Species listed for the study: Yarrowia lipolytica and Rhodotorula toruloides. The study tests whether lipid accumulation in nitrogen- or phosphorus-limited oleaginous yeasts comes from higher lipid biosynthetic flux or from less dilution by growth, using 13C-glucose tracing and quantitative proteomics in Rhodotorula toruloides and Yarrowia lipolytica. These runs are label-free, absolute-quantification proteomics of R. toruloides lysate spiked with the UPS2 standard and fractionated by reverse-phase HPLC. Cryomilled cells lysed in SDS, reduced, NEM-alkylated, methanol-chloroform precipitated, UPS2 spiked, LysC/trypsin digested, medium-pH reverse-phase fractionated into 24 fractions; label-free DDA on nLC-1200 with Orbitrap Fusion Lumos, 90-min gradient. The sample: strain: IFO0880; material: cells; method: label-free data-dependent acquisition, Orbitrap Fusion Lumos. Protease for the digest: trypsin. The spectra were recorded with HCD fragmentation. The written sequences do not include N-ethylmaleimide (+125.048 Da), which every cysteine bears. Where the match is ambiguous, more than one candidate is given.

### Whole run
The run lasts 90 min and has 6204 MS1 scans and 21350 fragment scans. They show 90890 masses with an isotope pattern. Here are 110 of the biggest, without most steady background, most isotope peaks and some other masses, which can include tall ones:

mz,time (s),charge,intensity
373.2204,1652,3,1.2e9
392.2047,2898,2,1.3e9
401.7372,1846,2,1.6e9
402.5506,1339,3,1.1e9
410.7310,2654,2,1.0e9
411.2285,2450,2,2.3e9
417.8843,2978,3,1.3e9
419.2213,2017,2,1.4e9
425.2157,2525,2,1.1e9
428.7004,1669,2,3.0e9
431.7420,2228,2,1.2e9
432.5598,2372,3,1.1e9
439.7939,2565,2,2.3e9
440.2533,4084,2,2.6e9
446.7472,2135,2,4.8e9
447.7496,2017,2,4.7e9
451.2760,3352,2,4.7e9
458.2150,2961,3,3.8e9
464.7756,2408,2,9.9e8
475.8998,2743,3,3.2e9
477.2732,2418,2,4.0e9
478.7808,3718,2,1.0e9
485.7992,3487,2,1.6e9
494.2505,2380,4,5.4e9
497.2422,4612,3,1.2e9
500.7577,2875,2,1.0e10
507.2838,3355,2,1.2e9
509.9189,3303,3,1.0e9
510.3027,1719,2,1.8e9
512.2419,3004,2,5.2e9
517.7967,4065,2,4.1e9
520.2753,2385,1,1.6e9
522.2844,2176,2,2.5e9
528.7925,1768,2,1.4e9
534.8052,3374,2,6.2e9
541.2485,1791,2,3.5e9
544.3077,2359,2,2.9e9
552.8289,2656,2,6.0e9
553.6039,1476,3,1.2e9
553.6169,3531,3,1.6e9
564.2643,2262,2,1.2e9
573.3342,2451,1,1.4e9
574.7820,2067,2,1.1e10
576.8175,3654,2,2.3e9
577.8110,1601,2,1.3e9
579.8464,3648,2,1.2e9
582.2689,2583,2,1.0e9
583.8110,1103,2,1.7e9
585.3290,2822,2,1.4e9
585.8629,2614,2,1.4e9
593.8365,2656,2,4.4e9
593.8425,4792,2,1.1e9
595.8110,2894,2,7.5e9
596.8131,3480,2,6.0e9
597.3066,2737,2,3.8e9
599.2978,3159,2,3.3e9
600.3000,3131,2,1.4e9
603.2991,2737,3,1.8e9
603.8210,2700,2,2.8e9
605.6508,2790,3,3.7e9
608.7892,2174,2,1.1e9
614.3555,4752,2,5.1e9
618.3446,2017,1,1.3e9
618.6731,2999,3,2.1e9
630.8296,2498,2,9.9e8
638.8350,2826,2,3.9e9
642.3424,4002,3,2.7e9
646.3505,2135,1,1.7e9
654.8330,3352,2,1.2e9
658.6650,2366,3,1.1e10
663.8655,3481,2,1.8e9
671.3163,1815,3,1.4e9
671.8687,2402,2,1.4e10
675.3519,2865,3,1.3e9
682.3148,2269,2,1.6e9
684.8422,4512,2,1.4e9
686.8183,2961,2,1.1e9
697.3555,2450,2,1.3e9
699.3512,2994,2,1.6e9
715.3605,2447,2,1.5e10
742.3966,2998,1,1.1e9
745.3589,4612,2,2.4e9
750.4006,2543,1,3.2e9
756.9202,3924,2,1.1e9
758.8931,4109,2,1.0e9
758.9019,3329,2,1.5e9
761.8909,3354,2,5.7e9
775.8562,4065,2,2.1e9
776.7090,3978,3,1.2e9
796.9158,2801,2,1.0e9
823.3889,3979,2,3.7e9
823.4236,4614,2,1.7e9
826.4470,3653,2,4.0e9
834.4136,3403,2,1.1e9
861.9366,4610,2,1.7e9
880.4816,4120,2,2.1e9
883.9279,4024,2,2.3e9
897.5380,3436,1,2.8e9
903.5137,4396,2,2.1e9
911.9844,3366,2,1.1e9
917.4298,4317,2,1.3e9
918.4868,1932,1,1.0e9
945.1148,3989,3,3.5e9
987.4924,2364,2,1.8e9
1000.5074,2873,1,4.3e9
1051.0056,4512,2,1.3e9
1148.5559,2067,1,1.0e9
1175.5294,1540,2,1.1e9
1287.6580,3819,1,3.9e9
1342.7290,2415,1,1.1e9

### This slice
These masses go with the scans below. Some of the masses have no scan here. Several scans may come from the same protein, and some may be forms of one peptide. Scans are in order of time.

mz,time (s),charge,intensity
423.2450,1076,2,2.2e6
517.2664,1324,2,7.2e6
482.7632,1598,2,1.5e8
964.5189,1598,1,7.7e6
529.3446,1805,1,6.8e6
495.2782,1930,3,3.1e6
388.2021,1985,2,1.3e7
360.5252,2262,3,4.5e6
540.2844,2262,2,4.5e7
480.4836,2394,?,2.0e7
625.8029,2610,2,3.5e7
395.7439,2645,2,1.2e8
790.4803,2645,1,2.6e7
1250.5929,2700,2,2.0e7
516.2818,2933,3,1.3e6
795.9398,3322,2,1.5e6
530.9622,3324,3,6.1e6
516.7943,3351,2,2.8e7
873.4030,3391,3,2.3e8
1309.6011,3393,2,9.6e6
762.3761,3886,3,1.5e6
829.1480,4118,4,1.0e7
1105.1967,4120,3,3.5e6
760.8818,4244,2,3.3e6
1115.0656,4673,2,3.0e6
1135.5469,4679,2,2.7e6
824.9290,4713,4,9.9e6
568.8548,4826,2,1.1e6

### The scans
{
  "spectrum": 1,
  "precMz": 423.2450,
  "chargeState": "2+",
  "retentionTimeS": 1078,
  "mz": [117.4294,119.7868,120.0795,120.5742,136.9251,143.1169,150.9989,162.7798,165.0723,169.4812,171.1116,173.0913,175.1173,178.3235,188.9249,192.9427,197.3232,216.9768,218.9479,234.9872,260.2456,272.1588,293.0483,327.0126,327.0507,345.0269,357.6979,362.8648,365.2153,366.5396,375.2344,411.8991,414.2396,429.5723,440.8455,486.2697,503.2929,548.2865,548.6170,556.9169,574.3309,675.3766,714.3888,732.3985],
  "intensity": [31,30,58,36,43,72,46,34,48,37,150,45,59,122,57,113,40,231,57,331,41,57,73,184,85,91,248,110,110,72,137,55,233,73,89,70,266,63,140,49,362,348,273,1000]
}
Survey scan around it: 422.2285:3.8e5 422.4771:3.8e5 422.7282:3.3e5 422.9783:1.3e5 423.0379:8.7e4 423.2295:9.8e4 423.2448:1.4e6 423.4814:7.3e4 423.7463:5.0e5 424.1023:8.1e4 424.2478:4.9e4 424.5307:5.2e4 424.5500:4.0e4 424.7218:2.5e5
Interpretation: IGTAQTVR
Assignment confidence: 98%
Matched peaks:
143.1169  a2
171.1116  b2
173.0913  internal TA
175.1173  y1
272.1588  b3
357.6979  y7-H2O^2
375.2344  y3
414.2396  prec-H2O^2
486.2697  y4-NH3
503.2929  y4
574.3309  y5
675.3766  y6
714.3888  y7-H2O
732.3985  y7

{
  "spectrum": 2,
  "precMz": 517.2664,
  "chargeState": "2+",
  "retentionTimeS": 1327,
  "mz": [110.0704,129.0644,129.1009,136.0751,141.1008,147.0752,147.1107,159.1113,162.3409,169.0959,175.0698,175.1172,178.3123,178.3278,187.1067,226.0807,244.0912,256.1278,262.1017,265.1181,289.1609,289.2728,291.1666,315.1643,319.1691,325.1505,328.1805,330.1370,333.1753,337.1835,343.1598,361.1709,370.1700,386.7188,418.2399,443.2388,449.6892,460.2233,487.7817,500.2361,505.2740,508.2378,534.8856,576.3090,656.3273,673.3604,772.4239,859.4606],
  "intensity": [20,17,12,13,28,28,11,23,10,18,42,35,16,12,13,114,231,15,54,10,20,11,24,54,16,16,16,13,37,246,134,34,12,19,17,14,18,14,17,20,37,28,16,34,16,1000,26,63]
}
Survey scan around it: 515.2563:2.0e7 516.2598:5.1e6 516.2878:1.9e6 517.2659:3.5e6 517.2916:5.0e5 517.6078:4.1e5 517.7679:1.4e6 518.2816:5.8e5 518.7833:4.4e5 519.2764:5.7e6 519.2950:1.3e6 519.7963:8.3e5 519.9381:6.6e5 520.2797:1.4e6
Interpretation: SSSVPASVSGR
Assignment confidence: 99%
Matched peaks:
141.1008  internal PA-CO
147.0752  a2
159.1113  internal SV-CO
169.0959  internal PA
175.0698  b2
175.1172  y1
187.1067  internal SV
244.0912  b3-H2O
256.1278  internal PAS
262.1017  b3
319.1691  y3
328.1805  y7-H2O^2
333.1753  a4
337.1835  y7^2
343.1598  b4-H2O
361.1709  b4
386.7188  y8^2
418.2399  y4
505.2740  y5
576.3090  y6
656.3273  y7-NH3
673.3604  y7
772.4239  y8
859.4606  y9

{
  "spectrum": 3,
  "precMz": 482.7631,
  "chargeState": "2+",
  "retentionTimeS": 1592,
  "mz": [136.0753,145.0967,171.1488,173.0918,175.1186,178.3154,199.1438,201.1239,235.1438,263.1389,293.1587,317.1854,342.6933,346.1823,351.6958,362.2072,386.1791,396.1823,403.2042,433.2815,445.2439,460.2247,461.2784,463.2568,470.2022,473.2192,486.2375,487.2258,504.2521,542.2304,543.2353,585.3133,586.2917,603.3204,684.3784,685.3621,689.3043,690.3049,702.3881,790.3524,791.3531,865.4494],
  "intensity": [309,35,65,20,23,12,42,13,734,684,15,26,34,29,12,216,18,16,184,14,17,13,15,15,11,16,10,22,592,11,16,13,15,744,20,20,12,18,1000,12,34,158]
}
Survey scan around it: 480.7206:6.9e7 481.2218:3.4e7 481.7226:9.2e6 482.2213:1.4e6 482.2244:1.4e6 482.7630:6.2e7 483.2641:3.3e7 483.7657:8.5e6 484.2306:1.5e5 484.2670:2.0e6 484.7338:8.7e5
Interpretation: VYVVTGGNR
Assignment confidence: 99%
Matched peaks:
136.0753  Y immonium
171.1488  internal VV-CO
175.1186  y1
199.1438  internal VV
201.1239  internal VT
235.1438  a2
263.1389  b2
293.1587  y6-H2O^2
342.6933  y7-H2O^2
346.1823  y3
351.6958  y7^2
362.2072  b3
386.1791  y4-NH3
403.2042  y4
433.2815  a4
461.2784  b4
463.2568  internal YVVT
486.2375  y5-H2O
487.2258  y5-NH3
504.2521  y5
585.3133  y6-H2O
586.2917  y6-NH3
603.3204  y6
684.3784  y7-H2O
685.3621  y7-NH3
702.3881  y7
865.4494  y8

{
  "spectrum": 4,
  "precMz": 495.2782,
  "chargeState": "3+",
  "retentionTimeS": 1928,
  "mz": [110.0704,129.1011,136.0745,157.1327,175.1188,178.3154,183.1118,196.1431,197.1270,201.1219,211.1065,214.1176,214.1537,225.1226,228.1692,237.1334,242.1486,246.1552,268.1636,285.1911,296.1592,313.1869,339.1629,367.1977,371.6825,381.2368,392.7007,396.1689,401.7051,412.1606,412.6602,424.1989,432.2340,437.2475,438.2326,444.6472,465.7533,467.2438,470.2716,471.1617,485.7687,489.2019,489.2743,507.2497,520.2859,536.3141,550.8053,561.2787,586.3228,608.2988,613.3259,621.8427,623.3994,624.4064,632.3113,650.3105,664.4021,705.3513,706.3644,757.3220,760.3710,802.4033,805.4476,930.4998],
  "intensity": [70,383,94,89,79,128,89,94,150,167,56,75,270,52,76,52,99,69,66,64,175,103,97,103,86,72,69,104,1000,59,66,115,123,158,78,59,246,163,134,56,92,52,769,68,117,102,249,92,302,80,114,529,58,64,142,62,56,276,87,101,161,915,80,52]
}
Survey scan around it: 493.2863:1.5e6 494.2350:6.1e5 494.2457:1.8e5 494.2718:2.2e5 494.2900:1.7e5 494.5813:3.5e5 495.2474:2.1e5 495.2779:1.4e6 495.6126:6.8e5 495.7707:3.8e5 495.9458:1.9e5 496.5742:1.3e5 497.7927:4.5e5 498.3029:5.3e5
Interpretation: QLAAAVKPPTTSSGR
Assignment confidence: 99%
Matched peaks:
175.1188  y1
214.1176  internal AAA
214.1537  a2
225.1226  b2-NH3
228.1692  internal VK
242.1486  b2
285.1911  a3
296.1592  b3-NH3
313.1869  b3
367.1977  b4-NH3
381.2368  b8-H2O^2
392.7007  y8-H2O^2
401.7051  y8^2
437.2475  b5-H2O
438.2326  b5-NH3
465.7533  y9^2
489.2743  prec-H2O^3
507.2497  y5
536.3141  b6-H2O
550.8053  y11^2
586.3228  y12^2
608.2988  y6
613.3259  y13-NH3^2
621.8427  y13^2
705.3513  y7
802.4033  y8
930.4998  y9

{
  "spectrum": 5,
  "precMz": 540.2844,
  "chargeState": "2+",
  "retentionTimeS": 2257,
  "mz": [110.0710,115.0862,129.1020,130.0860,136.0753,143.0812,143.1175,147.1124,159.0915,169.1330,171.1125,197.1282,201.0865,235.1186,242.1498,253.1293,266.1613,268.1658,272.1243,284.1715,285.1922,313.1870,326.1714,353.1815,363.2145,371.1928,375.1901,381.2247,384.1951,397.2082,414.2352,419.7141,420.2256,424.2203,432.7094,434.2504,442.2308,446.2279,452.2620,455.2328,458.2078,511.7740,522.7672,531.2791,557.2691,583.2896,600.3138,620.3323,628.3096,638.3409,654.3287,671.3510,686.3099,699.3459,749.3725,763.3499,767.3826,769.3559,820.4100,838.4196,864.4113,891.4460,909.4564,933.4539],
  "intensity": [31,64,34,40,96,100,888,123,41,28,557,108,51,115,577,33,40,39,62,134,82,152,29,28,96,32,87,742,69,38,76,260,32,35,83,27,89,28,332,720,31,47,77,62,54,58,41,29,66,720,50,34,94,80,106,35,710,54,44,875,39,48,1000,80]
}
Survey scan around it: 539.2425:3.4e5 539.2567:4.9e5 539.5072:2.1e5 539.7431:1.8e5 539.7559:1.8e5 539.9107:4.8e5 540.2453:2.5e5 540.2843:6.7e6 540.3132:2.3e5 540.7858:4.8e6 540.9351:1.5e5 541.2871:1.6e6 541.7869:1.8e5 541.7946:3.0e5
Interpretation: GLAAEWAPHK
Assignment confidence: 99%
Matched peaks:
110.0710  H immonium
115.0862  internal AA-CO
129.1020  y1-H2O
130.0860  y1-NH3
143.0812  internal AA
143.1175  a2
147.1124  y1
159.0915  W immonium
171.1125  b2
201.0865  internal AE
235.1186  internal PH
242.1498  b3
266.1613  y2-H2O
272.1243  internal AAE
284.1715  y2
285.1922  a4
313.1870  b4
363.2145  y3-H2O
375.1901  y6-H2O^2
381.2247  y3
384.1951  y6^2
414.2352  a5
419.7141  y7^2
424.2203  b5-H2O
434.2504  y4-H2O
442.2308  b5
446.2279  y8-H2O^2
452.2620  y4
455.2328  y8^2
511.7740  y9^2
531.2791  prec-H2O^2
600.3138  a6
628.3096  b6
638.3409  y5
671.3510  a7
699.3459  b7
749.3725  y6-H2O
767.3826  y6
820.4100  y7-H2O
838.4196  y7
891.4460  y8-H2O
909.4564  y8
933.4539  b9

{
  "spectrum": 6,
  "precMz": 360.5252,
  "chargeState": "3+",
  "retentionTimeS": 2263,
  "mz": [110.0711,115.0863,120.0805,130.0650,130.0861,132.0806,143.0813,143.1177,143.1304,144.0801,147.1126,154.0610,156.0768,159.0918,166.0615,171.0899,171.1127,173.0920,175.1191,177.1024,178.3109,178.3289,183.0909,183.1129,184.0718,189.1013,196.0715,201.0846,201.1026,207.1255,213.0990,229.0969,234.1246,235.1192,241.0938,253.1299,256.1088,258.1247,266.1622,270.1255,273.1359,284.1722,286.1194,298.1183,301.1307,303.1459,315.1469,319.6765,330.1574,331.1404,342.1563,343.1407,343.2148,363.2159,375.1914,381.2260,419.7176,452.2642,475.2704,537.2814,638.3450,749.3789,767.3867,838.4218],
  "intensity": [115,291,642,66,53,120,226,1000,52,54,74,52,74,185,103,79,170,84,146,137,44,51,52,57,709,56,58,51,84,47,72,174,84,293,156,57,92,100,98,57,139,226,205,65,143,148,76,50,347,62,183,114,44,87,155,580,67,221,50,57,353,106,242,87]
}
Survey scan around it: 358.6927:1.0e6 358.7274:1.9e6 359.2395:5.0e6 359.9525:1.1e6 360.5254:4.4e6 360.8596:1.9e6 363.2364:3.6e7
Same neutral mass as scan 5, at another charge and at about the same time. Shared peaks include scan 5's y1, y2, y3, y4, y5, y6, y7 and y7^2.
Interpretation: GLAAEWAPHK
Assignment confidence: 99%
Matched peaks:
110.0711  H immonium
130.0861  y1-NH3
143.1177  a2
147.1126  y1
159.0918  W immonium
171.1127  b2
266.1622  y2-H2O
284.1722  y2
319.6765  y5^2
363.2159  y3-H2O
375.1914  y6-H2O^2
381.2260  y3
419.7176  y7^2
452.2642  y4
638.3450  y5
749.3789  y6-H2O
767.3867  y6
838.4218  y7

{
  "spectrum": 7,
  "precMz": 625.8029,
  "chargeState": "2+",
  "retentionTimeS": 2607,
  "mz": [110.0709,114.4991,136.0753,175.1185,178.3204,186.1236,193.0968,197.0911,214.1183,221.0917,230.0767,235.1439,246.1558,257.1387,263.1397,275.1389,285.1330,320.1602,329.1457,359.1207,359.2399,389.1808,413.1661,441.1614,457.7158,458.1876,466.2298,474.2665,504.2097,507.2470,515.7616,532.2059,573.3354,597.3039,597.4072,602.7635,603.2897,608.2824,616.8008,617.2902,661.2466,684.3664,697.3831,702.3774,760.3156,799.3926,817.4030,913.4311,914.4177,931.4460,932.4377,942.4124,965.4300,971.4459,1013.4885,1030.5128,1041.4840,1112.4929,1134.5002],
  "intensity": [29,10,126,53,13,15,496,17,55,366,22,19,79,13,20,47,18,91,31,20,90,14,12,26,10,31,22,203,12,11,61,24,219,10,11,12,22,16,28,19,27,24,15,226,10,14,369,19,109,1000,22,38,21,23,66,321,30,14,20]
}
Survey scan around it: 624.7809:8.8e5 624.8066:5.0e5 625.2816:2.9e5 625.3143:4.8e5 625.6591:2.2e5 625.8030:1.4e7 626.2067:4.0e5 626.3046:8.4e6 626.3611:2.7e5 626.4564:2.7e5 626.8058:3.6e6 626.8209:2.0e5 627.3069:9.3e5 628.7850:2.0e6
Interpretation: GYVNDEVDIAR
Assignment confidence: 99%
Matched peaks:
136.0753  Y immonium
175.1185  y1
186.1236  internal VN-CO
193.0968  a2
214.1183  internal VN
221.0917  b2
230.0767  internal ND
235.1439  internal YV-CO
246.1558  y2
263.1397  internal YV
320.1602  b3
329.1457  internal VND
359.1207  internal NDE
359.2399  y3
457.7158  y8-NH3^2
458.1876  internal VNDE
466.2298  y8^2
474.2665  y4
507.2470  y9-NH3^2
515.7616  y9^2
532.2059  b5-NH3
573.3354  y5
616.8008  prec-H2O^2
617.2902  prec-NH3^2
661.2466  b6-NH3
684.3664  y6-H2O
702.3774  y6
760.3156  b7-NH3
799.3926  y7-H2O
817.4030  y7
913.4311  y8-H2O
914.4177  y8-NH3
931.4460  y8
1013.4885  y9-NH3
1030.5128  y9

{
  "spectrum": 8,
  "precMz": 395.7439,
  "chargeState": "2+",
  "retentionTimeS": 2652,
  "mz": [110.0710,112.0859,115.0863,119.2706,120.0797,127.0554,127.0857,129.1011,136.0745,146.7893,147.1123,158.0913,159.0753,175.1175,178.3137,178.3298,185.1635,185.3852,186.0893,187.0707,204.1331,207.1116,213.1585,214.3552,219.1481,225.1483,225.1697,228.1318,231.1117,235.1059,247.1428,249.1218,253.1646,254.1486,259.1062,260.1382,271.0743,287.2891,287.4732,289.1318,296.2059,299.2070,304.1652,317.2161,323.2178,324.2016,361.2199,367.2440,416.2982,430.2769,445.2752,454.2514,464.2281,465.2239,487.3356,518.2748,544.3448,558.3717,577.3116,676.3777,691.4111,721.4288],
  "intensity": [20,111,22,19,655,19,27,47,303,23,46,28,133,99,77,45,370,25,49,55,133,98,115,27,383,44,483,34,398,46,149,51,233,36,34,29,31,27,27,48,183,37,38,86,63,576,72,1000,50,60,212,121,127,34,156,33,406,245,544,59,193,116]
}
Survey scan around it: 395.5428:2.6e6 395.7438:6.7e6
Interpretation: VFVGALGK
Assignment confidence: 98%
Matched peaks:
120.0797  F immonium
129.1011  y1-H2O
147.1123  y1
204.1331  y2
219.1481  a2
228.1318  internal VGA
247.1428  b2
299.2070  y3-H2O
304.1652  internal FVG
317.2161  y3
445.2752  y5
544.3448  y6
691.4111  y7

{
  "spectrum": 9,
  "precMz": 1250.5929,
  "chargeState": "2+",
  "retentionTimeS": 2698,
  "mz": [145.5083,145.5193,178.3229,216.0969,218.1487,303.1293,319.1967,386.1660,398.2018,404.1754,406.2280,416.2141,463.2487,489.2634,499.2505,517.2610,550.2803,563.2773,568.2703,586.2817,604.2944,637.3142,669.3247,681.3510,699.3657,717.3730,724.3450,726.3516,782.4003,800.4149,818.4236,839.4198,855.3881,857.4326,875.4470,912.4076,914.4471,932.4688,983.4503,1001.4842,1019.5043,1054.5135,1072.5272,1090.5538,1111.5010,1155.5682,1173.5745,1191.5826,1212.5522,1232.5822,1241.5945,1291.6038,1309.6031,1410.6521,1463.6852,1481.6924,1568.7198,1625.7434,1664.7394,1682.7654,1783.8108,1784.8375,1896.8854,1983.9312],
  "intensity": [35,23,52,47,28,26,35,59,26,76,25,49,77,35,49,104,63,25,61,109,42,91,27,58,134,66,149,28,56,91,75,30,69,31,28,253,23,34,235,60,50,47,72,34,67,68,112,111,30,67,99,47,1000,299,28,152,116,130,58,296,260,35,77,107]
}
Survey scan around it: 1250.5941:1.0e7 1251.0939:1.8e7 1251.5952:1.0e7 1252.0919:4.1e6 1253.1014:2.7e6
Interpretation: TSSQLSLTGGSATPTQAGMSSSGSTAK
Assignment confidence: 99%
Matched peaks:
216.0969  internal SQ
218.1487  y2
303.1293  internal SSQ
319.1967  y3
386.1660  b4-H2O
398.2018  internal PTQA
404.1754  b4
406.2280  y4
416.2141  internal SSQL
463.2487  y5
489.2634  a5
499.2505  b5-H2O
517.2610  b5
550.2803  y6
586.2817  b6-H2O
604.2944  b6
637.3142  y7
699.3657  b7-H2O
717.3730  b7
724.3450  y8
800.4149  b8-H2O
818.4236  b8
855.3881  y9
857.4326  b9-H2O
875.4470  b9
912.4076  y10
914.4471  b10-H2O
932.4688  b10
983.4503  y11
1001.4842  b11-H2O
1019.5043  b11
1072.5272  b12-H2O
1111.5010  y12
1173.5745  b13-H2O
1191.5826  b13
1212.5522  y13
1241.5945  prec-H2O^2
1291.6038  y14-H2O
1309.6031  y14
1410.6521  y15
1463.6852  y16-H2O
1481.6924  y16
1568.7198  y17
1625.7434  y18
1664.7394  y19-H2O
1682.7654  y19
1783.8108  y20
1896.8854  y21
1983.9312  y22

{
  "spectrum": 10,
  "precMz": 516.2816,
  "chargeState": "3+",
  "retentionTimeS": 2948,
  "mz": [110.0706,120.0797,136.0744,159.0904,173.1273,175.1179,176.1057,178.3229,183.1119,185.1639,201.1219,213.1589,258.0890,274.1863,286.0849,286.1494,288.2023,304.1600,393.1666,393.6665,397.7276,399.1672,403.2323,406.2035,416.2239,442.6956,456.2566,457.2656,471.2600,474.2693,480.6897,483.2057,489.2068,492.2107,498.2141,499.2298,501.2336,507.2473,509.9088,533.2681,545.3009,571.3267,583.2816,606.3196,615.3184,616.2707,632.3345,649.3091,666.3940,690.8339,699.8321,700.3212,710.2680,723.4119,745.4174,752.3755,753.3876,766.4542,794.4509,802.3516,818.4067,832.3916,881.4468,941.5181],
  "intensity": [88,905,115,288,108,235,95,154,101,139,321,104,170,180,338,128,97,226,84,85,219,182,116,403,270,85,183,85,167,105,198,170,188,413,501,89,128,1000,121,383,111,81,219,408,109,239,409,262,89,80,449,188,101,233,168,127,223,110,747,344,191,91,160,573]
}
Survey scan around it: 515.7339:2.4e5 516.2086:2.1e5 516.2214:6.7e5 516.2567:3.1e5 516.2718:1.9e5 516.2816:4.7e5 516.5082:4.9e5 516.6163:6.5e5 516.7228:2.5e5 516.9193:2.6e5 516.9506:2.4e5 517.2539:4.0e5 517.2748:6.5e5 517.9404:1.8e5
Interpretation: RPTTPIGAFVTGSSR
Assignment confidence: 99%
Matched peaks:
120.0797  F immonium
175.1179  y1
397.7276  b8^2
406.2035  y4
456.2566  b4
471.2600  b9^2
507.2473  y5
571.3267  b11^2
606.3196  y6
666.3940  b6
723.4119  b7
753.3876  y7
766.4542  a8
794.4509  b8
881.4468  y9
941.5181  b9

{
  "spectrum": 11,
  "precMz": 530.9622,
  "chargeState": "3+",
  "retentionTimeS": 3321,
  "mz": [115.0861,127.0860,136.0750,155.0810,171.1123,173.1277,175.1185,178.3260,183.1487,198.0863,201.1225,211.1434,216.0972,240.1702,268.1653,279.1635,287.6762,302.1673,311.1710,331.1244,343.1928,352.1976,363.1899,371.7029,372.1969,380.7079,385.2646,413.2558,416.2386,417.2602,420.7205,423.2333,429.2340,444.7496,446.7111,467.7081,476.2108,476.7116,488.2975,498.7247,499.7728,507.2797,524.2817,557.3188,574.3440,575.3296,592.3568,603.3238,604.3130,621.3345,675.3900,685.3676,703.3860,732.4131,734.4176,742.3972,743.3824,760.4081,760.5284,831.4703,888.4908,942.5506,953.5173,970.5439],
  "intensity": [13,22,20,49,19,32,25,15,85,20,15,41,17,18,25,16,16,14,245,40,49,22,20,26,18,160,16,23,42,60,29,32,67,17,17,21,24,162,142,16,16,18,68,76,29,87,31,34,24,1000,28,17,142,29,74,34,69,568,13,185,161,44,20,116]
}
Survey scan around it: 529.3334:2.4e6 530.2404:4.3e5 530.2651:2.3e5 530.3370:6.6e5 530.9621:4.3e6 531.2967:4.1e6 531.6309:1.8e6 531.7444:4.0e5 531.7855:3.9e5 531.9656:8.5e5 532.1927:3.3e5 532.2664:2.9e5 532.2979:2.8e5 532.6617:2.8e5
Interpretation: RFIASQGPLPTTFR
Assignment confidence: 99%
Matched peaks:
127.0860  internal GP-CO
155.0810  internal GP
175.1185  y1
183.1487  internal PL-CO
198.0863  internal SQ-H2O
211.1434  internal PL
216.0972  internal SQ
268.1653  internal GPL
279.1635  b5-H2O^2
302.1673  y5-H2O^2
311.1710  y5^2
343.1928  b6-H2O^2
352.1976  b6^2
371.7029  b7-H2O^2
372.1969  b7-NH3^2
380.7079  b7^2
416.2386  y7^2
417.2602  b3
420.7205  b8-NH3^2
423.2333  y3
429.2340  b8^2
444.7496  y8^2
488.2975  b4
499.7728  y9-H2O^2
524.2817  y4
557.3188  b5-H2O
575.3296  b5
603.3238  y5-H2O
604.3130  y5-NH3
621.3345  y5
675.3900  a6
703.3860  b6
732.4131  a7
734.4176  y6
742.3972  b7-H2O
743.3824  b7-NH3
760.4081  b7
831.4703  y7
888.4908  y8
942.5506  a9
953.5173  b9-NH3
970.5439  b9

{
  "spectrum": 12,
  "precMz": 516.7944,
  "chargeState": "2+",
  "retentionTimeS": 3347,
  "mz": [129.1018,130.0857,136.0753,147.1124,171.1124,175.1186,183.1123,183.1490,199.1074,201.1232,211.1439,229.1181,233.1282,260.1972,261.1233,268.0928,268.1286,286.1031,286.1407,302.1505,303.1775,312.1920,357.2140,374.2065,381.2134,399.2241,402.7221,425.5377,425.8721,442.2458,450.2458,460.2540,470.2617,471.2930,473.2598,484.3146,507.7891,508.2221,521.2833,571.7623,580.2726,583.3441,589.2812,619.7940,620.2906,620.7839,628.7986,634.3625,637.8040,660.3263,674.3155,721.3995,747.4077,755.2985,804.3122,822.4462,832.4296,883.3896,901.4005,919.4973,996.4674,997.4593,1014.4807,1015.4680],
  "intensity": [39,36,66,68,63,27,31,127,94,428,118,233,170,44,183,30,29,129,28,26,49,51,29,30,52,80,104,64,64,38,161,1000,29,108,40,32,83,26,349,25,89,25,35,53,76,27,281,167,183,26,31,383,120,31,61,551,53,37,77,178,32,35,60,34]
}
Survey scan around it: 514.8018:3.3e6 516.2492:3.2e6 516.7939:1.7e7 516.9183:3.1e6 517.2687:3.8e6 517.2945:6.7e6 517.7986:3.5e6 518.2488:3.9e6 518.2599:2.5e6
Interpretation: LPTSLAFAGR
Assignment confidence: 99%
Matched peaks:
171.1124  internal PT-CO
175.1186  y1
183.1123  internal SL-H2O
183.1490  a2
199.1074  internal PT
201.1232  internal SL
211.1439  b2
268.1286  internal PTS-H2O
286.1407  internal PTS
303.1775  y3
312.1920  b3
381.2134  b4-H2O
399.2241  b4
402.7221  y8-H2O^2
450.2458  y4
460.2540  y9^2
470.2617  internal PTSLA
507.7891  prec-H2O^2
521.2833  y5
583.3441  b6
634.3625  y6
721.3995  y7
822.4462  y8
919.4973  y9

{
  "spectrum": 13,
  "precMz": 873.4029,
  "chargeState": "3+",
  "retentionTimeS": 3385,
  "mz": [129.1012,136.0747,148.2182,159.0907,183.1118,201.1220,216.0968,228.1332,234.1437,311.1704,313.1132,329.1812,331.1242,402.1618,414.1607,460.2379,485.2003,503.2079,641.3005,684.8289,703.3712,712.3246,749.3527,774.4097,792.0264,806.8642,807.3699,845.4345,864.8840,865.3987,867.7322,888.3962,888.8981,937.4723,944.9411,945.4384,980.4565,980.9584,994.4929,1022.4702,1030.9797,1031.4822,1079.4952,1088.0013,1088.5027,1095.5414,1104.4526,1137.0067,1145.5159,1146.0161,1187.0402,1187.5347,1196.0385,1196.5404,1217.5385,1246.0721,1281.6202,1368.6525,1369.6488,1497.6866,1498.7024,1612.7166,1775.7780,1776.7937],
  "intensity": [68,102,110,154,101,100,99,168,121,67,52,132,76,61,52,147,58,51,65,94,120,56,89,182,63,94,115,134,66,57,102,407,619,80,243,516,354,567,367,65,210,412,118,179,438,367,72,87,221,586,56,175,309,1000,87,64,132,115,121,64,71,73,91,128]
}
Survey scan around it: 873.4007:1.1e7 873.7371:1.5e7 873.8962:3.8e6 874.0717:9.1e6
Interpretation: AGVTDNTAIYDESWTGYASRPESK
Assignment confidence: 99%
Matched peaks:
129.1012  y1-H2O
136.0747  Y immonium
159.0907  W immonium
183.1118  internal VT-H2O
201.1220  internal VT
216.0968  internal NT
228.1332  b3
234.1437  y2
311.1704  b4-H2O
313.1132  internal TDN-H2O
329.1812  b4
331.1242  internal TDN
402.1618  internal DNTA
460.2379  y4
684.8289  y12^2
703.3712  y6
712.3246  b8-H2O
749.3527  y13^2
774.4097  y7
806.8642  y14^2
807.3699  y14^2+i
867.7322  prec-NH3^3
888.3962  y15^2
888.8981  y15^2+i
937.4723  y8
944.9411  y16^2
945.4384  y16^2+i
980.4565  y17^2
980.9584  y17^2+i
994.4929  y9
1022.4702  y18-NH3^2
1030.9797  y18^2
1031.4822  y18^2+i
1079.4952  y19-NH3^2
1088.0013  y19^2
1088.5027  y19^2+i
1095.5414  y10
1137.0067  y20-NH3^2
1145.5159  y20^2
1146.0161  y20^2+i
1187.0402  y21-H2O^2
1187.5347  y21-NH3^2
1196.0385  y21^2
1281.6202  y11
1368.6525  y12
1369.6488  y12+i
1497.6866  y13
1498.7024  y13+i
1612.7166  y14
1775.7780  y15
1776.7937  y15+i

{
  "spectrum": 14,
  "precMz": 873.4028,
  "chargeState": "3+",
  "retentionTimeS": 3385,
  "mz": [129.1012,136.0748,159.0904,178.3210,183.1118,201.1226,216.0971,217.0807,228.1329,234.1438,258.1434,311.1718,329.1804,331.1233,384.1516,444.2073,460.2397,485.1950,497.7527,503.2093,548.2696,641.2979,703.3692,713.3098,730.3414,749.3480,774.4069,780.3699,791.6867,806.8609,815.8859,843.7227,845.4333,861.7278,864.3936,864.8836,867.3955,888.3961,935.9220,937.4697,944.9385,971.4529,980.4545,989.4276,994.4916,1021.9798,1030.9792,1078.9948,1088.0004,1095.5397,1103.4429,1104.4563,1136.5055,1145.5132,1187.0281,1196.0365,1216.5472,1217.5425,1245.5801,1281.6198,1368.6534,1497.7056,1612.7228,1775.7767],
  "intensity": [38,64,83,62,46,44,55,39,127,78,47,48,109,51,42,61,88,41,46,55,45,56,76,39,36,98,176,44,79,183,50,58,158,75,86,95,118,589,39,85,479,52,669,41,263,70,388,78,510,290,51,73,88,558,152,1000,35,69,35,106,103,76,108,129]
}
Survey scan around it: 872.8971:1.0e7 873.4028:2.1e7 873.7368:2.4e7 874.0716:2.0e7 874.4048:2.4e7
The same precursor as scan 13 and at about the same time. Shared peaks include scan 13's y15, y15^2, y16^2, y17^2, y18^2, y19^2, y20^2 and y21^2.
Interpretation: AGVTDNTAIYDESWTGYASRPESK
Assignment confidence: 99%
Matched peaks:
129.1012  y1-H2O
136.0748  Y immonium
159.0904  W immonium
183.1118  internal VT-H2O
201.1226  internal VT
216.0971  internal NT
217.0807  internal TD
228.1329  b3
234.1438  y2
258.1434  internal GVT
311.1718  b4-H2O
329.1804  b4
331.1233  internal TDN
444.2073  b5
460.2397  y4
497.7527  y9^2
548.2696  y10^2
703.3692  y6
713.3098  b8-NH3
730.3414  b8
749.3480  y13^2
774.4069  y7
806.8609  y14^2
867.3955  prec-H2O^3
888.3961  y15^2
935.9220  y16-H2O^2
937.4697  y8
944.9385  y16^2
971.4529  y17-H2O^2
980.4545  y17^2
994.4916  y9
1021.9798  y18-H2O^2
1030.9792  y18^2
1078.9948  y19-H2O^2
1088.0004  y19^2
1095.5397  y10
1136.5055  y20-H2O^2
1145.5132  y20^2
1187.0281  y21-H2O^2
1196.0365  y21^2
1245.5801  y22^2
1281.6198  y11
1368.6534  y12
1497.7056  y13
1612.7228  y14
1775.7767  y15

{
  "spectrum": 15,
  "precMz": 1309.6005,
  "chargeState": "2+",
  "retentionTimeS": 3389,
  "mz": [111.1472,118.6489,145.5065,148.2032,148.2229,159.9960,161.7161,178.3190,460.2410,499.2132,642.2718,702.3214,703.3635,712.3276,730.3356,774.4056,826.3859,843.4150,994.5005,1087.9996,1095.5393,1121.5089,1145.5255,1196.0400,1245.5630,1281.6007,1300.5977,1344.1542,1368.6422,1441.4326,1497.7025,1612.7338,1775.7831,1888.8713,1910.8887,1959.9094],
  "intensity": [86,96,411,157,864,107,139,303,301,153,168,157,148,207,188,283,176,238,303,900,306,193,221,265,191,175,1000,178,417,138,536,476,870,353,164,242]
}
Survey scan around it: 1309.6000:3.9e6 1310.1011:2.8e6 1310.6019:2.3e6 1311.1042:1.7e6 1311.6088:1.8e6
The same neutral mass as scan 14, at another charge and at about the same time. Shared peaks include that scan's y12, y13, y14, y15, y19^2, y20^2, y21^2 and y22^2.
Interpretation: AGVTDNTAIYDESWTGYASRPESK
Assignment confidence: 99%
Matched peaks:
460.2410  y4
642.2718  b7-NH3
703.3635  y6
712.3276  b8-H2O
730.3356  b8
774.4056  y7
826.3859  b9-NH3
843.4150  b9
994.5005  y9
1087.9996  y19^2
1095.5393  y10
1121.5089  b11
1145.5255  y20^2
1196.0400  y21^2
1245.5630  y22^2
1281.6007  y11
1300.5977  prec-H2O^2
1368.6422  y12
1497.7025  y13
1612.7338  y14
1775.7831  y15
1888.8713  y16
1959.9094  y17

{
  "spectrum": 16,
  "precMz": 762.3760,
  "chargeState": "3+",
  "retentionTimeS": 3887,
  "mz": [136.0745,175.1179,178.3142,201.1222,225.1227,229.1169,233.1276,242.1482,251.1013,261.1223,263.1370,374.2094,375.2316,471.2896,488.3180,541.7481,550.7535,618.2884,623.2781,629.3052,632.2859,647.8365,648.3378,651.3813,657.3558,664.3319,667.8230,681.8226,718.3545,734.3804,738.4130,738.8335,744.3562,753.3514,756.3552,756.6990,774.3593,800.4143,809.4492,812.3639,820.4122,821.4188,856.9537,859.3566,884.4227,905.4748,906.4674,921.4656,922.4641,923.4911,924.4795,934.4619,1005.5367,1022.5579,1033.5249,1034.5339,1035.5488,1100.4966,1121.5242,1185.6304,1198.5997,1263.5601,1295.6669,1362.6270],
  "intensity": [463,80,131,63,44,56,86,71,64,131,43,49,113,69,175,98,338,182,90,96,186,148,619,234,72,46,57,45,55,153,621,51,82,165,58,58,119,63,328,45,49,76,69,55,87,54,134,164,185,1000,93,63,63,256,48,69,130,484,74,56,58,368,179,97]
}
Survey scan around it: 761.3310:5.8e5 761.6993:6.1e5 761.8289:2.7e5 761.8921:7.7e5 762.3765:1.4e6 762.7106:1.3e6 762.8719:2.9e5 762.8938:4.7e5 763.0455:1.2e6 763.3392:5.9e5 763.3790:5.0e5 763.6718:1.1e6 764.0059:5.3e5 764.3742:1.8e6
Interpretation: LQYHSPSATDYVNASYLSLR
Assignment confidence: 99%
Matched peaks:
136.0745  Y immonium
175.1179  y1
201.1222  internal LS
225.1227  b2-NH3
242.1482  b2
251.1013  internal SY
263.1370  internal YV
375.2316  y3
471.2896  y4-NH3
488.3180  y4
541.7481  b10-H2O^2
550.7535  b10^2
623.2781  b11-H2O^2
629.3052  b5
632.2859  b11^2
651.3813  y5
681.8226  b12^2
738.4130  y6
738.8335  b13^2
756.6990  prec-NH3^3
774.3593  b14^2
809.4492  y7
884.4227  b8
905.4748  y8-H2O
906.4674  y8-NH3
923.4911  y8
1005.5367  y9-NH3
1022.5579  y9
1100.4966  b10
1185.6304  y10
1263.5601  b11
1362.6270  b12

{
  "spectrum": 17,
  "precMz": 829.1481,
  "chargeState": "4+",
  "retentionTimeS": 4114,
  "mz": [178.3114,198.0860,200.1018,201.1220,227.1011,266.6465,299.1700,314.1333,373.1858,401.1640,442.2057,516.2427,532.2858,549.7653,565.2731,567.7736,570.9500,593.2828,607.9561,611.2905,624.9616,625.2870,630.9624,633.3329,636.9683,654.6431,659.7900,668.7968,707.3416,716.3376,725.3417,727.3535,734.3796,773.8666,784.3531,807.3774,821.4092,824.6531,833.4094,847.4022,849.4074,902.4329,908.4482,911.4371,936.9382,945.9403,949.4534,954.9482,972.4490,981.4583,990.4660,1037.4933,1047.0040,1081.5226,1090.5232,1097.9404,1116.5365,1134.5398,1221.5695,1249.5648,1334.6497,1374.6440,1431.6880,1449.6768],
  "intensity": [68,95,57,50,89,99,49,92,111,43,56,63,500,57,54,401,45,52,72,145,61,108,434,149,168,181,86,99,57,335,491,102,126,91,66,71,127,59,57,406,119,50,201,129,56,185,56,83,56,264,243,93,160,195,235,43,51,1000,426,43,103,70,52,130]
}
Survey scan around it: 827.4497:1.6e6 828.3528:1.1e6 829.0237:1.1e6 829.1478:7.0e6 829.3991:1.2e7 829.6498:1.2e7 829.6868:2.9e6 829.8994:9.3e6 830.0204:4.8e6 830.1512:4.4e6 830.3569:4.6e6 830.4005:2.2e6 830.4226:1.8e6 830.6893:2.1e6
Interpretation: EGLSSGHM[Oxidation]PHSISLPFQSALSPESSTTPPYR
Assignment confidence: 99%
Matched peaks:
201.1220  internal LS
227.1011  internal PE
266.6465  y4^2
314.1333  internal SPE
373.1858  internal PFQ
401.1640  internal SPES
516.2427  b15^3
532.2858  y4
565.2731  b16^3
567.7736  y10^2
607.9561  b17^3
611.2905  y11^2
625.2870  b12^2
633.3329  y5
636.9683  b18^3
659.7900  b13-H2O^2
668.7968  b13^2
716.3376  b14-H2O^2
725.3417  b14^2
727.3535  b21^3
734.3796  y6
773.8666  b15^2
821.4092  y7
824.6531  prec-H2O^4
847.4022  b16^2
902.4329  b17-H2O^2
908.4482  y8
911.4371  b17^2
945.9403  b18-H2O^2
954.9482  b18^2
981.4583  b19-H2O^2
990.4660  b19^2
1037.4933  y9
1047.0040  b20^2
1081.5226  b21-H2O^2
1090.5232  b21^2
1116.5365  y10-H2O
1134.5398  y10
1221.5695  y11
1249.5648  b12
1334.6497  y12
1449.6768  b14

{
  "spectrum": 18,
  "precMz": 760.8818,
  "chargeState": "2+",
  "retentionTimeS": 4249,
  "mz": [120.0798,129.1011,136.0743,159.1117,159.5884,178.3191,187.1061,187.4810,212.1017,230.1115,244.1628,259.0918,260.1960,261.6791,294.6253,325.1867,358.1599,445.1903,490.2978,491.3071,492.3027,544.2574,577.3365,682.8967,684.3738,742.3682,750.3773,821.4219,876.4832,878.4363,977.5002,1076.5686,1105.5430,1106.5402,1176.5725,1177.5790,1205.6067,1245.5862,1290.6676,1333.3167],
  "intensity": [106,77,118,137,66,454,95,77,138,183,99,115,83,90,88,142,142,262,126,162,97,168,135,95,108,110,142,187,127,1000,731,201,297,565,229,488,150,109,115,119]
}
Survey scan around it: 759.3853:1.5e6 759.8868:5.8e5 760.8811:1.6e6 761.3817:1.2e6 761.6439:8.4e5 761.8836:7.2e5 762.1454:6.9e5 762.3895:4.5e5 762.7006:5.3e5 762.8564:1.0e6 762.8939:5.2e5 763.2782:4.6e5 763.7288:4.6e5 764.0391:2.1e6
Interpretation: SVEEVVGAAFEVER
Assignment confidence: 99%
Matched peaks:
120.0798  F immonium
159.1117  a2
187.1061  b2
259.0918  internal EE
358.1599  internal VEE
445.1903  b4
544.2574  b5
750.3773  y6
821.4219  y7
878.4363  y8
977.5002  y9
1076.5686  y10
1205.6067  y11

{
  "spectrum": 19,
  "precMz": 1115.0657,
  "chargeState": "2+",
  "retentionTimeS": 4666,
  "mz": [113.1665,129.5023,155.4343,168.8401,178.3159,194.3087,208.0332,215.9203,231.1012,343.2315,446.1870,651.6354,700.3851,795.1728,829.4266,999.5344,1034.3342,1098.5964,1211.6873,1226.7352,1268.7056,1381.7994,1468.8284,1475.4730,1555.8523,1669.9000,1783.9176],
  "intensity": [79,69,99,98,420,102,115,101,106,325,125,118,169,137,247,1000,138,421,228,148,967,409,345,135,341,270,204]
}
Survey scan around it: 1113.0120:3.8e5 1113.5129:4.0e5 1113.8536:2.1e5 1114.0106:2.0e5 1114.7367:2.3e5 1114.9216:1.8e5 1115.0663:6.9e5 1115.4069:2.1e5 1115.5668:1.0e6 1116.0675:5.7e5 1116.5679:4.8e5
Interpretation: SSEAANNSSLGLVGLELDEPVK
Assignment confidence: 99%
Matched peaks:
343.2315  y3
446.1870  b5
700.3851  y6
829.4266  y7
999.5344  y9
1098.5964  y10
1211.6873  y11
1268.7056  y12
1381.7994  y13
1468.8284  y14
1555.8523  y15
1669.9000  y16
1783.9176  y17

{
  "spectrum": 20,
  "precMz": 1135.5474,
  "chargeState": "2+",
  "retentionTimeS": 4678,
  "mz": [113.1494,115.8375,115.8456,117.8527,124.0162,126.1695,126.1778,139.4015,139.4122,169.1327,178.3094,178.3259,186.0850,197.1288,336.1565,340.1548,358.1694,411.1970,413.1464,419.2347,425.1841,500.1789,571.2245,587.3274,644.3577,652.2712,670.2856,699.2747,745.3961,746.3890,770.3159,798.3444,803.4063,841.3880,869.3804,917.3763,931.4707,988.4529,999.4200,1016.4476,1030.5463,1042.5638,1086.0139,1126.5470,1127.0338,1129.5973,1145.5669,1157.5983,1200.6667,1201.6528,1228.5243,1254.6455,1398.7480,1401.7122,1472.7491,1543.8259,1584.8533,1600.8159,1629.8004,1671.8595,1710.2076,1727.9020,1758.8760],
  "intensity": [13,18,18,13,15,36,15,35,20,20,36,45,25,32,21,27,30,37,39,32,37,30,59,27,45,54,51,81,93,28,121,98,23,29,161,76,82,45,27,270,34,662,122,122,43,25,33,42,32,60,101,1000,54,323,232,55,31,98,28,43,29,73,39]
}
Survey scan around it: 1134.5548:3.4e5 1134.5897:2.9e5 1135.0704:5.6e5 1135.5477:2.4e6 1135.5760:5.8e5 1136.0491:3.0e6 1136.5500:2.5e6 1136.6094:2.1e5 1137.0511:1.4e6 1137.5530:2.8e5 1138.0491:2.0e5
Interpretation: VPCSSAQAFPDPSLTGPAPFR
Assignment confidence: 99%
Matched peaks:
169.1327  a2
197.1288  b2
358.1694  internal SAQA
413.1464  internal PCS
419.2347  y3
425.1841  b3
500.1789  internal PCSS
587.3274  y5
652.2712  b6-H2O
670.2856  b6
699.2747  internal PCSSAQ
745.3961  y7
798.3444  b7
841.3880  a8
869.3804  b8
988.4529  a9
999.4200  b9-NH3
1016.4476  b9
1042.5638  y10
1086.0139  y20^2
1126.5470  prec-H2O^2
1127.0338  prec-NH3^2
1157.5983  y11
1228.5243  b11
1254.6455  y12
1401.7122  y13
1472.7491  y14
1600.8159  y15
1671.8595  y16
1758.8760  y17

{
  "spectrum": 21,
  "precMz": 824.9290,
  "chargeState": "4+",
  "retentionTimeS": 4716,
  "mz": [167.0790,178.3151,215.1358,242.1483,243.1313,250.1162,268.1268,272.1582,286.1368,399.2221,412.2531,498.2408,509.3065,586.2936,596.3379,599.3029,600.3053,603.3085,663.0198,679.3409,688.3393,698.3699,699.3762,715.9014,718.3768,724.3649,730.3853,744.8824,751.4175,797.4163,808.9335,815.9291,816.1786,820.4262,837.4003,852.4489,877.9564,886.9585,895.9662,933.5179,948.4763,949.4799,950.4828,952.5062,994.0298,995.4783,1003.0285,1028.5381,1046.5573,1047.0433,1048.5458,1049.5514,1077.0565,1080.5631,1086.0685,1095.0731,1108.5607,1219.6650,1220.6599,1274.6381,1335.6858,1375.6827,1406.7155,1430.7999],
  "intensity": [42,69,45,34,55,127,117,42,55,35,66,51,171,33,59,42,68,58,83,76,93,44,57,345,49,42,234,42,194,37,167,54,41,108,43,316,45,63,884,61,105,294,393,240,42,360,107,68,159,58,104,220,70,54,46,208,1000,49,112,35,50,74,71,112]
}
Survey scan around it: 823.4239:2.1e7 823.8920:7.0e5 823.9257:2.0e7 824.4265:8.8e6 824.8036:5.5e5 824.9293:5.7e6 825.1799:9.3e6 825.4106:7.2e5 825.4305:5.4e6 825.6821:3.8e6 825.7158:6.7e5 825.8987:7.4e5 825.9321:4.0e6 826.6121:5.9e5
Interpretation: SAILAAHSEDLPSTLSSDAPISSLLSHSPPPAK
Assignment confidence: 99%
Matched peaks:
268.1268  internal PST-H2O
272.1582  b3
286.1368  internal PST
399.2221  internal LPST
412.2531  y4
498.2408  b10^2
509.3065  y5
596.3379  y6
603.3085  b12^2
688.3393  b14-H2O^2
715.9014  y14^2
730.3853  y22^3
744.8824  b15-H2O^2
751.4175  b8
797.4163  b16^2
808.9335  y16^2
820.4262  y8
852.4489  y17^2
886.9585  y18-H2O^2
895.9662  y18^2
933.5179  y9
952.5062  y19^2
994.0298  y20-H2O^2
995.4783  b10
1003.0285  y20^2
1046.5573  y21^2
1080.5631  a11
1086.0685  y22-H2O^2
1095.0731  y22^2
1108.5607  b11
1220.6599  y12
1274.6381  b13-H2O
1375.6827  b14-H2O
1430.7999  y14

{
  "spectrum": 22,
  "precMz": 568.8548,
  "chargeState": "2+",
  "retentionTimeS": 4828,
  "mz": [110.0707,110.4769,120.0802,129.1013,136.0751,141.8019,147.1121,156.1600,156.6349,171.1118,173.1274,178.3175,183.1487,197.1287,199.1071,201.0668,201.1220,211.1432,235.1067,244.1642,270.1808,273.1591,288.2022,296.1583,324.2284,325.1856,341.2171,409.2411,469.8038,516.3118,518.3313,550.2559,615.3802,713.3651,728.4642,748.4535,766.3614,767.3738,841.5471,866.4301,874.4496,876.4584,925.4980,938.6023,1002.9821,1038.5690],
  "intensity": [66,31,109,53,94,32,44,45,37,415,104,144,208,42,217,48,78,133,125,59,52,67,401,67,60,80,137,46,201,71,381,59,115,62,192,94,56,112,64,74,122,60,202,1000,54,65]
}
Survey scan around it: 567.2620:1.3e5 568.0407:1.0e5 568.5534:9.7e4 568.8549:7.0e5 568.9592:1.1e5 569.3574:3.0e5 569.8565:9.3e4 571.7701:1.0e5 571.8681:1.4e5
Interpretation: TPPILVLDIR
Assignment confidence: 99%
Matched peaks:
171.1118  a2
183.1487  internal PI-CO
199.1071  b2
211.1432  internal PI
288.2022  y2
296.1583  b3
324.2284  internal PIL
409.2411  b4
469.8038  y8^2
516.3118  y4
518.3313  y9^2
615.3802  y5
728.4642  y6
841.5471  y7
938.6023  y8

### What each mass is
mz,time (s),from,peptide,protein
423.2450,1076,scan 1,IGTAQTVR,Adenylate cyclase (A0A0K3C8T6)
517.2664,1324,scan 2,SSSVPASVSGR,RHTO0S32e00584g1_1 (A0A061BIC0)
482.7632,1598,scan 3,VYVVTGGNR,Gluconate 5-dehydrogenase (A0A511KRS8)
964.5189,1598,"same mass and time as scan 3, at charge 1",VYVVTGGNR,Gluconate 5-dehydrogenase (A0A511KRS8)
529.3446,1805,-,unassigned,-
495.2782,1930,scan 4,QLAAAVKPPTTSSGR,Adenylate cyclase (A0A0K3C8T6)
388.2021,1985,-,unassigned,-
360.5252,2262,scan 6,GLAAEWAPHK,Gluconate 5-dehydrogenase (A0A511KRS8)
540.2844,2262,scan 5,GLAAEWAPHK,Gluconate 5-dehydrogenase (A0A511KRS8)
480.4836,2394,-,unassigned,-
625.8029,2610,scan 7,GYVNDEVDIAR,Adenylate cyclase (A0A0K3C8T6)
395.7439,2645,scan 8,VFVGALGK,BY PROTMAP: gi|647397094|emb|CDR39862.1| RHTO0S04e11056g1_1 [Rhodosporidium toruloides] (A0A0K3CJA5)
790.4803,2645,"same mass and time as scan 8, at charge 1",VFVGALGK,BY PROTMAP: gi|647397094|emb|CDR39862.1| RHTO0S04e11056g1_1 [Rhodosporidium toruloides] (A0A0K3CJA5)
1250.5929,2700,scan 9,TSSQLSLTGGSATPTQAGMSSSGSTAK,Adenylate cyclase (A0A0K3C8T6)
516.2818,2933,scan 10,RPTTPIGAFVTGSSR,Adenylate cyclase (A0A0K3C8T6)
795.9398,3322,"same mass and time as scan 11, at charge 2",RFIASQGPLPTTFR,protein-tyrosine-phosphatase (A0A2T0A857)
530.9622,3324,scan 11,RFIASQGPLPTTFR,protein-tyrosine-phosphatase (A0A2T0A857)
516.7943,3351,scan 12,LPTSLAFAGR,protein-tyrosine-phosphatase (A0A2T0A857)
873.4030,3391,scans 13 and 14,AGVTDNTAIYDESWTGYASRPESK,BY PROTMAP: gi|647397094|emb|CDR39862.1| RHTO0S04e11056g1_1 [Rhodosporidium toruloides] (A0A0K3CJA5)
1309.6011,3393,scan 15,AGVTDNTAIYDESWTGYASRPESK,BY PROTMAP: gi|647397094|emb|CDR39862.1| RHTO0S04e11056g1_1 [Rhodosporidium toruloides] (A0A0K3CJA5)
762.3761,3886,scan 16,LQYHSPSATDYVNASYLSLR,protein-tyrosine-phosphatase (A0A2T0A857)
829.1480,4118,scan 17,EGLSSGHM[Oxidation]PHSISLPFQSALSPESSTTPPYR,BY PROTMAP: gi|647397094|emb|CDR39862.1| RHTO0S04e11056g1_1 [Rhodosporidium toruloides] (A0A0K3CJA5)
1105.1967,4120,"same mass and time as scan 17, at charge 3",EGLSSGHM[Oxidation]PHSISLPFQSALSPESSTTPPYR,BY PROTMAP: gi|647397094|emb|CDR39862.1| RHTO0S04e11056g1_1 [Rhodosporidium toruloides] (A0A0K3CJA5)
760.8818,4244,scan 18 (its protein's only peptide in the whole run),SVEEVVGAAFEVER,Thioredoxin family protein (A0A0K3CF02) (rests on one peptide)
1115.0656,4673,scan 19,SSEAANNSSLGLVGLELDEPVK,RHTO0S32e00584g1_1 (A0A061BIC0)
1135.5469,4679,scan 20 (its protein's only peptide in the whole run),VPCSSAQAFPDPSLTGPAPFR,Uncharacterized protein (A0A0K3CCV3) (rests on one peptide)
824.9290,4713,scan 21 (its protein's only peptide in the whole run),SAILAAHSEDLPSTLSSDAPISSLLSHSPPPAK,Uncharacterized protein (A0A2S9ZW11) (rests on one peptide)
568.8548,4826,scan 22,TPPILVLDIR,protein-tyrosine-phosphatase (A0A2T0A857)

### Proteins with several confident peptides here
- Scans 1, 4, 7, 9 and 10: 5 peptides of Adenylate cyclase (FGENESH: predicted gene_3.471, A0A0K3C8T6). These scans cover residues 182-196, 347-373, 448-455, 1011-1025 and 1415-1425 of its 2009 residues.
- Scans 2 and 19: 2 peptides of RHTO0S32e00584g1_1 (RHTO0S_32e00584g, A0A061BIC0). These scans cover residues 184-205 and 636-646 of its 1120 residues.
- Scans 3, 5 and 6: 2 peptides of Gluconate 5-dehydrogenase (Rt10032_c22g6613, A0A511KRS8). These scans cover residues 33-41 and 197-206 of its 277 residues.
- Scans 8, 13, 14, 15 and 17: 3 peptides of BY PROTMAP: gi|647397094|emb|CDR39862.1| RHTO0S04e11056g1_1 [Rhodosporidium toruloides] (FGENESH: predicted gene_8.448, A0A0K3CJA5). These scans cover residues 260-290, 301-308 and 341-364 of its 368 residues.
- Scans 11, 12, 16 and 22: 4 peptides of protein-tyrosine-phosphatase (AAT19DRAFT_14522, A0A2T0A857). These scans cover residues 209-218, 271-280, 704-723 and 728-741 of its 1132 residues.